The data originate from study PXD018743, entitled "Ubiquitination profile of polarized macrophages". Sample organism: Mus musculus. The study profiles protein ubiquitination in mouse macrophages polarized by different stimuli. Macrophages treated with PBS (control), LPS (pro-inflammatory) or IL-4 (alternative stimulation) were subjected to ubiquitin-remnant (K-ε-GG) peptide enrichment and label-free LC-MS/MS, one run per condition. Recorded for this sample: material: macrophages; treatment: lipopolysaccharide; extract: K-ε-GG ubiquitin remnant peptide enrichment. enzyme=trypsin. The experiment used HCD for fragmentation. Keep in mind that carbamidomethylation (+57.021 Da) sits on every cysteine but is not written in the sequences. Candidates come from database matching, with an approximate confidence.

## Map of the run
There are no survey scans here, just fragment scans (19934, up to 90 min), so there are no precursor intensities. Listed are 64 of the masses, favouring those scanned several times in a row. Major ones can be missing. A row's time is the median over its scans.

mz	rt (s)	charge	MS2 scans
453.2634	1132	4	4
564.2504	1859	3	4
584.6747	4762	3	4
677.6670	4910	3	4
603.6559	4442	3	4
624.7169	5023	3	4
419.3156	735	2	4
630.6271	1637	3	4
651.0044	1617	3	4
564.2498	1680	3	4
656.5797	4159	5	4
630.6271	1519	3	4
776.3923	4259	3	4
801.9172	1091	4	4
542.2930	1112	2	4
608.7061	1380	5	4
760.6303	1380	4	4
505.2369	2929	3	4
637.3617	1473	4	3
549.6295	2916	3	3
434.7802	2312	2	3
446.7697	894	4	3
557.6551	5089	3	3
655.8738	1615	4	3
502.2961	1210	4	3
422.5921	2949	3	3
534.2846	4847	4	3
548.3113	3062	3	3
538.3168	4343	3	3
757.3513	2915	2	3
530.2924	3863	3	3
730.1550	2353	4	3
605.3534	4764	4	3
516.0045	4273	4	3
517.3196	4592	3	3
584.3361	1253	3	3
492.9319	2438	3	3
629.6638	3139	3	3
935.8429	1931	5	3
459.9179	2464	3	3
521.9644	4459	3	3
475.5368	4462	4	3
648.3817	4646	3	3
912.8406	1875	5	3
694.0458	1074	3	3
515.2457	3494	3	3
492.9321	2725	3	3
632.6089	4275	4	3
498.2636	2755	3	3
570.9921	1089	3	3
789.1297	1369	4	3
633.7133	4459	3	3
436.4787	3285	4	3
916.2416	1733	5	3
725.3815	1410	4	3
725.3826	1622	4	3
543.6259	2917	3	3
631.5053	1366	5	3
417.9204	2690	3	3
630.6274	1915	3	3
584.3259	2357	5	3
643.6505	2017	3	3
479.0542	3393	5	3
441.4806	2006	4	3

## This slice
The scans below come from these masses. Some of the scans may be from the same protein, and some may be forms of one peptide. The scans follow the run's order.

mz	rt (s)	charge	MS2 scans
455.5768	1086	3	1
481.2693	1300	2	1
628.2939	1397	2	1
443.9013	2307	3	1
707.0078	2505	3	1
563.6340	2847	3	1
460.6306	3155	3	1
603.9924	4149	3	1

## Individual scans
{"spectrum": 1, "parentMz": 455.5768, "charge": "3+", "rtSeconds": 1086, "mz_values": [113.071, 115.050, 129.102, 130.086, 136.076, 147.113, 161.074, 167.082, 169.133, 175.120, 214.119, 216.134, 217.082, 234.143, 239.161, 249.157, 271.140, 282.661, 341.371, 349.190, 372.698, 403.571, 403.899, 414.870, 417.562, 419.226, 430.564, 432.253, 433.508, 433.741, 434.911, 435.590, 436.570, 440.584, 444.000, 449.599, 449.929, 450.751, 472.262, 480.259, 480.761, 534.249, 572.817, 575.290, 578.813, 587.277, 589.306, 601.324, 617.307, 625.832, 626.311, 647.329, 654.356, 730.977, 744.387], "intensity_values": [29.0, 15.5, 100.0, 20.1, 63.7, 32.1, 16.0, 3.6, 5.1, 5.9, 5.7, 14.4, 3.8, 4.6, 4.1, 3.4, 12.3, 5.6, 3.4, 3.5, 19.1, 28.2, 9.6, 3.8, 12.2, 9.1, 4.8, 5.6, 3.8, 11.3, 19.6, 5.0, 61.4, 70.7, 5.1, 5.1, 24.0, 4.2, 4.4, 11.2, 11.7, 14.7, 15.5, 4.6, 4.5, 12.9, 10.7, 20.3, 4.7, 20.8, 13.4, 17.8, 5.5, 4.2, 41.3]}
Ions assigned: 147.113 [y1 +K], 234.143 [y2 +S], 419.226 [y4 +NA], 534.249 [y5 +D], 647.329 [y6 +L], 744.387 [y7 +P], 372.698 [y7++], 480.259 [y9++ +SK], 601.324 [y10++ +K(+114.04)], 129.102 [y1-H2O], 130.086 [y1-NH3], 216.134 [y2-H2O], 136.076 [Y immonium], 480.761 [y9++ iso1]
Likeliest peptide: YK(+114.04)SKPLDNASK (90%); or YKSK(+114.04)PLDNASK (5%)
The fragments leave the site open.
From: Syntaxin-binding protein 3 (Stxbp3, Q60770)

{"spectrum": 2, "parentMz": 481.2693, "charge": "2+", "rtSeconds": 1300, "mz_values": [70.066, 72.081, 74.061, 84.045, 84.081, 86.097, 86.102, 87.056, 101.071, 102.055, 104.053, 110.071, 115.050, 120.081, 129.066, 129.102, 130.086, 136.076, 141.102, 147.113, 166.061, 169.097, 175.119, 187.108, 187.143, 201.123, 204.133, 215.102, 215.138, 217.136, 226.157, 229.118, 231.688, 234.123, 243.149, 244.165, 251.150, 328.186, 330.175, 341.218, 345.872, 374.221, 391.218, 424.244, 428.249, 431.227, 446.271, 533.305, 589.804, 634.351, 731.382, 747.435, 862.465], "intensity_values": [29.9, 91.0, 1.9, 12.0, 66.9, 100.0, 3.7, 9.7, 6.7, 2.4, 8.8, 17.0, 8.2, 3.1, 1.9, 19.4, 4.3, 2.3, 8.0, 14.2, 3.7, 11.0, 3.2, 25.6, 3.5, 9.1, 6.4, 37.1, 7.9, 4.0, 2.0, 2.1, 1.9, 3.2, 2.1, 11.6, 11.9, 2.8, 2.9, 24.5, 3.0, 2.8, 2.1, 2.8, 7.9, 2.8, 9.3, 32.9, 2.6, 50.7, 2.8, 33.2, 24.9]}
Ions assigned: 147.113 [y1 +K], 204.133 [y2 +G], 446.271 [y3 +K(+114.04)], 533.305 [y4 +S], 634.351 [y5 +T], 747.435 [y6 +I], 374.221 [y6++], 862.465 [y7 +D], 215.102 [b2 +VD], 328.186 [b3 +I], 129.102 [y1-H2O], 130.086 [y1-NH3], 187.108 [a2], 187.143 [internal IT-CO], 201.123 [internal DI-CO], 215.138 [internal IT], 229.118 [internal DI], 330.175 [internal SK(+114.04)], 431.227 [internal TSK(+114.04)], 72.081 [V immonium], 74.061 [T immonium], 84.081 [K-NH3 immonium], 86.097 [L/I immonium]
Likeliest peptide: VDITSK(+114.04)GK (99%)
From: Endoplasmic reticulum membrane protein complex subunit 7 (Emc7, Q9EP72)

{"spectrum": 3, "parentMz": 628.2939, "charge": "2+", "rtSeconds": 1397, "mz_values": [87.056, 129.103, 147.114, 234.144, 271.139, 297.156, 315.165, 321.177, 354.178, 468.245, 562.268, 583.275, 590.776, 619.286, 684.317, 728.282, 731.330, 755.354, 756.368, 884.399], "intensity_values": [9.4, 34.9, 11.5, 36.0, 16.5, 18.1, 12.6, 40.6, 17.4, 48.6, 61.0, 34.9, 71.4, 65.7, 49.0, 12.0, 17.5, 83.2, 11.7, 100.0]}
Ions assigned: 147.114 [y1 +K], 234.144 [y2 +S], 321.177 [y3 +S], 468.245 [y4 +F], 583.275 [y5 +D], 684.317 [y6 +T], 755.354 [y7 +A], 884.399 [y8 +E], 129.103 [y1-H2O], 354.178 [b2-H2O], 619.286 [p-H2O++]
Likeliest peptide: EK(+114.04)EATDFSSK (99%)
From: Phospholipid-transporting ATPase (Atp8b4, A2ANX3)

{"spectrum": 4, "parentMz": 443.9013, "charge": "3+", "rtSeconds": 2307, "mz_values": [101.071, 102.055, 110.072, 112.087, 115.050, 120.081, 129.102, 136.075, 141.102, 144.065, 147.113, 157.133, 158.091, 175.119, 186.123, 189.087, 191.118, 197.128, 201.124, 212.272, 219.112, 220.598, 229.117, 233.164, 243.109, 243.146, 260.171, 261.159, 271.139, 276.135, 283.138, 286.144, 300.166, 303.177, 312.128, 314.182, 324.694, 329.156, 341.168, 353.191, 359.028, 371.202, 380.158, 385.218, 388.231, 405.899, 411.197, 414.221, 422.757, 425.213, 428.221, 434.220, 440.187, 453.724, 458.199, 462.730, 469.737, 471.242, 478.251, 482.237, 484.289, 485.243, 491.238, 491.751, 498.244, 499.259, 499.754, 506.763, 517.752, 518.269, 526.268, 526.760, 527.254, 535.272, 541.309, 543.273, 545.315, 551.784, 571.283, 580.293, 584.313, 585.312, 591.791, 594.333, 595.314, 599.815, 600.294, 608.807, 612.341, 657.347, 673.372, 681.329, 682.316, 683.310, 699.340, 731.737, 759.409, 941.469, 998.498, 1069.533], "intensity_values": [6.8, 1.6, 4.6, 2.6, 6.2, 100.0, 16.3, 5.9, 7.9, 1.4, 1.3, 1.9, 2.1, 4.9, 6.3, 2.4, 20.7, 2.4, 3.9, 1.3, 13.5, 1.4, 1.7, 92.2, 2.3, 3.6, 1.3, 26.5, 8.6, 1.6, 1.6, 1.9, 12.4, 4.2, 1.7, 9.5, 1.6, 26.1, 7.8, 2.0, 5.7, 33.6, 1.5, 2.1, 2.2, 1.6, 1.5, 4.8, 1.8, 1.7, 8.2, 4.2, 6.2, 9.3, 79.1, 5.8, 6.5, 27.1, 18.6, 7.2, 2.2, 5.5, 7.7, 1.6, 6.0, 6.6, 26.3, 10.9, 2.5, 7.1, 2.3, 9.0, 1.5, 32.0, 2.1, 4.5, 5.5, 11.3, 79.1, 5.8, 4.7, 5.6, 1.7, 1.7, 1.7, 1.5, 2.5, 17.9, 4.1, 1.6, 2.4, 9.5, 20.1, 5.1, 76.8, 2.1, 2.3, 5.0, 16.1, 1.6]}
Ions assigned: nothing assigned
Likeliest peptide: none found

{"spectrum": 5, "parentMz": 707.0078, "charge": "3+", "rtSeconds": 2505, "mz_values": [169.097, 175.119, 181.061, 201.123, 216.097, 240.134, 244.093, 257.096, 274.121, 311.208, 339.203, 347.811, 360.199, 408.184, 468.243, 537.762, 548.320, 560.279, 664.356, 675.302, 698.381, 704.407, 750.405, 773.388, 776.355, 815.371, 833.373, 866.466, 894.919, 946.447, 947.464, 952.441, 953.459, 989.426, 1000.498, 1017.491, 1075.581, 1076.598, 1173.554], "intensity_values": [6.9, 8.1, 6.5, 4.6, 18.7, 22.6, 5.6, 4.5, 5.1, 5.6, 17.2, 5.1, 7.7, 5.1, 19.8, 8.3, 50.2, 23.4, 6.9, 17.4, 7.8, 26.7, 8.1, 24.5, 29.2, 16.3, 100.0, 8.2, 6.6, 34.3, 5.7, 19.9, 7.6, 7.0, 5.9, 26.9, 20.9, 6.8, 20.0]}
Ions assigned: 175.119 [y1 +R], 360.199 [y3 +GQ], 560.279 [y5 +AE], 675.302 [y6 +D], 776.355 [y7 +T], 833.373 [y8 +G], 946.447 [y9 +L], 1017.491 [y10 +A], 274.121 [b2 +LC], 989.426 [b7], 1173.554 [b9 +LA], 815.371 [y8-H2O], 408.184 [y8-H2O++], 216.097 [internal QD-CO], 244.093 [internal QD]
Likeliest peptide: LCK(+114.04)TEQDLALGTDAEGQR (99%)
From: Syntaxin-binding protein 3 (Stxbp3, Q60770)

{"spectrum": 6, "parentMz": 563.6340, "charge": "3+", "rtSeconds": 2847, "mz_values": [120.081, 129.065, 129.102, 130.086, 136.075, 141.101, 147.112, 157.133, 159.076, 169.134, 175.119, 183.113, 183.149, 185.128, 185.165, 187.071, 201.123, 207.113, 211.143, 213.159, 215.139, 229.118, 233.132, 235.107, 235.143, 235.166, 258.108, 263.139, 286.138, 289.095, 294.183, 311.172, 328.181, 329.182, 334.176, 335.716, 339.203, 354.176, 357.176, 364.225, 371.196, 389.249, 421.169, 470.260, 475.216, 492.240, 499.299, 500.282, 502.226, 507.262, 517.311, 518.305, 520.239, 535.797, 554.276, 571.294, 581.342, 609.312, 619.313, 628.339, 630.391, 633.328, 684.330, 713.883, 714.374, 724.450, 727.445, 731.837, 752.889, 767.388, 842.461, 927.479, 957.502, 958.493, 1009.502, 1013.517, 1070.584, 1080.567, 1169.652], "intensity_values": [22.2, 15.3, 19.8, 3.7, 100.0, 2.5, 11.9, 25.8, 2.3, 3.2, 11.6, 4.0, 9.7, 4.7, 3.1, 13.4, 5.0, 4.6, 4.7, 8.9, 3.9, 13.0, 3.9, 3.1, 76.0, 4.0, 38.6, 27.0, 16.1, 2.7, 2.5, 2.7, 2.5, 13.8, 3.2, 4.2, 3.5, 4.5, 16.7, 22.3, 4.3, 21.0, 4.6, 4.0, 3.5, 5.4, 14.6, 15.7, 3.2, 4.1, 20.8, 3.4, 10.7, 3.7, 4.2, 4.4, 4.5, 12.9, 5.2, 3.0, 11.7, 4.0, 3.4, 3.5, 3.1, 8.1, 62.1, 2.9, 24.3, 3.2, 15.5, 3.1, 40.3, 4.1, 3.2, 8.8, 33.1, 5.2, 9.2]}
Ions assigned: 147.112 [y1 +K], 389.249 [y2 +K(+114.04)], 517.311 [y3 +Q], 630.391 [y4 +I], 727.445 [y5 +P], 364.225 [y5++], 842.461 [y6 +D], 957.502 [y7 +D], 1070.584 [y8 +L], 535.797 [y8++], 1169.652 [y9 +V], 713.883 [y12++ +AGE], 263.139 [b2 +VY], 334.176 [b3 +A], 520.239 [b5 +GE], 619.313 [b6 +V], 129.102 [y1-H2O], 130.086 [y1-NH3], 499.299 [y3-H2O], 500.282 [y3-NH3], 502.226 [b5-H2O], 714.374 [b7-H2O], 235.143 [a2], 129.065 [internal AG], 159.076 [internal GE-CO], 183.149 [internal PI-CO], 185.165 [internal VL-CO], 187.071 [internal GE], 201.123 [internal EV-CO], 207.113 [internal YA-CO], 211.143 [internal PI], 213.159 [internal VL], 229.118 [internal EV], 235.107 [internal YA], 258.108 [internal AGE], 286.138 [internal GEV], 339.203 [internal PIQ], 357.176 [internal AGEV], 421.169 [internal YAGE], 581.342 [internal PIQK(+114.04)], 136.075 [Y immonium]
Likeliest peptide: VYAGEVLDDPIQK(+114.04)K (99%)
From: Phospholipid-transporting ATPase (Atp8b4, A2ANX3)

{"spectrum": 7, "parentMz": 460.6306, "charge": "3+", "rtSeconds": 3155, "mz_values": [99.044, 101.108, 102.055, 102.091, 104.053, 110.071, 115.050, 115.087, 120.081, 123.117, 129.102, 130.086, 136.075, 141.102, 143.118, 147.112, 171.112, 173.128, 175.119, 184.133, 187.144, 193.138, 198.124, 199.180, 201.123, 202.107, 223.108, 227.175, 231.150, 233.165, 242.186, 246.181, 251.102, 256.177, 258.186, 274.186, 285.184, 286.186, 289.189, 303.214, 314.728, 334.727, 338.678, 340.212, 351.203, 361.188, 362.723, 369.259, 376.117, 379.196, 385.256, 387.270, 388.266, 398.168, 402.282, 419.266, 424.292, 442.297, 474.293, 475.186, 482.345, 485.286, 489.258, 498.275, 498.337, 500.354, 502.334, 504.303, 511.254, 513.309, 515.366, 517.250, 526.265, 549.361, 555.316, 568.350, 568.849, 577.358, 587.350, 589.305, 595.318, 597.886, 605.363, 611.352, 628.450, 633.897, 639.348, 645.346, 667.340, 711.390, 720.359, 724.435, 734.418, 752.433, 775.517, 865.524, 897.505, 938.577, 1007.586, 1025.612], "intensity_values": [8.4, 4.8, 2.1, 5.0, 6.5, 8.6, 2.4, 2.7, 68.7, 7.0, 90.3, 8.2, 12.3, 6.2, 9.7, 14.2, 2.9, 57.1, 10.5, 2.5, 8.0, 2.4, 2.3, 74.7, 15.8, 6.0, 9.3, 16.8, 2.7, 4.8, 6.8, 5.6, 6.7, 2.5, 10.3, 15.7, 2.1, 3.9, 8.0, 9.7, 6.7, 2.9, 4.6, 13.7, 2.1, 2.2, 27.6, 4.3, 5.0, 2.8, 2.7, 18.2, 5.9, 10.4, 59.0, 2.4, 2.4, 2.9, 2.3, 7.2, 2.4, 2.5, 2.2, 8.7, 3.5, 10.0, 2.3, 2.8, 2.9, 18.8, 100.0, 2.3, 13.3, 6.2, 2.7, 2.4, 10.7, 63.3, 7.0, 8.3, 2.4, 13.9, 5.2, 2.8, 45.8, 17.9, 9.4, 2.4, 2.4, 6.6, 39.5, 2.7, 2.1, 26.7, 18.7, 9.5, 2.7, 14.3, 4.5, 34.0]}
Ions assigned: 147.112 [y1 +K], 303.214 [y2 +R], 402.282 [y3 +V], 515.366 [y4 +I], 258.186 [y4++], 628.450 [y5 +L], 314.728 [y5++], 775.517 [y6 +F], 388.266 [y6++], 938.577 [y7 +Y], 1025.612 [y8 +S], 513.309 [y8++], 577.358 [y9++ +K], 633.897 [y10++ +I], 227.175 [b2 +LI], 442.297 [b4 +KS], 605.363 [b5 +Y], 752.433 [b6 +F], 865.524 [b7 +L], 129.102 [y1-H2O], 130.086 [y1-NH3], 286.186 [y2-NH3], 385.256 [y3-NH3], 498.337 [y4-NH3], 504.303 [y8-H2O++], 568.350 [y9-H2O++], 568.849 [y9-NH3++], 424.292 [b4-H2O], 587.350 [b5-H2O], 734.418 [b6-H2O], 199.180 [a2], 724.435 [a6], 223.108 [internal SY-CO], 242.186 [internal IK], 251.102 [internal SY], 256.177 [internal VR], 361.188 [internal KSY-H2O], 369.259 [internal IVR], 379.196 [internal KSY], 398.168 [internal SYF], 482.345 [internal LIVR], 511.254 [internal SYFL], 526.265 [internal KSYF], 101.108 [K immonium], 120.081 [F immonium], 136.075 [Y immonium]
Likeliest peptide: LIKSYFLIVRK (99%)
From: Dynamin-1-like protein (Dnm1l, Q8K1M6)

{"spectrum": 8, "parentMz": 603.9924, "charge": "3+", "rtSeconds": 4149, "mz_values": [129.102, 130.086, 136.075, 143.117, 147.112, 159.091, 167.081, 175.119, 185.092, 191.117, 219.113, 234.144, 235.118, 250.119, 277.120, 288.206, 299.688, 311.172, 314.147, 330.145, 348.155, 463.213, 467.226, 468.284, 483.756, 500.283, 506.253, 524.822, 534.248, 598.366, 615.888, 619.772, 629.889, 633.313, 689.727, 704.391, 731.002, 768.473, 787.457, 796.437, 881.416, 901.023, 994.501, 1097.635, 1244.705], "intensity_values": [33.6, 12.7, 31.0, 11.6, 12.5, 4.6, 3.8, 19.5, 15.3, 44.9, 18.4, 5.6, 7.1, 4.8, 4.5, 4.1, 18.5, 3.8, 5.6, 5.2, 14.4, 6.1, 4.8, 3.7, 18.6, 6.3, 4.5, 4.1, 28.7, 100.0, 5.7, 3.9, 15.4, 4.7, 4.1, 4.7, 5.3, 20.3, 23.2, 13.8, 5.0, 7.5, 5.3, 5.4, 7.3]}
Ions assigned: 175.119 [y1 +R], 288.206 [y2 +L], 598.366 [y5 +PNV], 299.688 [y5++], 768.473 [y7 +GI], 1097.635 [y9 +SK(+114.04)], 1244.705 [y10 +F], 704.391 [y11++ +Y], 796.437 [y13++ +PS], 219.113 [b2 +AF], 191.117 [a2], 167.081 [internal PS-H2O], 185.092 [internal PS], 311.172 [internal PNV], 330.145 [internal PSY-H2O], 348.155 [internal PSY], 500.283 [internal SK(+114.04)GI], 136.075 [Y immonium]
Likeliest peptide: AFPSYFSK(+114.04)GIPNVLR (99%)
From: Cytochrome b-c1 complex subunit 8 (Uqcrq, Q9CQ69)

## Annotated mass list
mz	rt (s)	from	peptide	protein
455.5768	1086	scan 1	YK(+114.04)SKPLDNASK (site uncertain)	Stxbp3
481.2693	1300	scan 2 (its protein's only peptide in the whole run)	VDITSK(+114.04)GK	Emc7 (rests on one peptide)
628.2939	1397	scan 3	EK(+114.04)EATDFSSK	Atp8b4
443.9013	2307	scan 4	unassigned	-
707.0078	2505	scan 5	LCK(+114.04)TEQDLALGTDAEGQR	Stxbp3
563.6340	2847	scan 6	VYAGEVLDDPIQK(+114.04)K	Atp8b4
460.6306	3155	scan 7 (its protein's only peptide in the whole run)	LIKSYFLIVRK	Dnm1l (rests on one peptide)
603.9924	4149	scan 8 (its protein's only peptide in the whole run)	AFPSYFSK(+114.04)GIPNVLR	Uqcrq (rests on one peptide)

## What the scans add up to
- Scans 1 and 5: 2 peptides of Syntaxin-binding protein 3 (Stxbp3, Q60770). These scans cover residues 196-206 and 365-382 of its 592 residues.
- Scans 3 and 6: 2 peptides of Phospholipid-transporting ATPase (Atp8b4, A2ANX3). These scans cover residues 414-427 and 432-441 of its 1194 residues.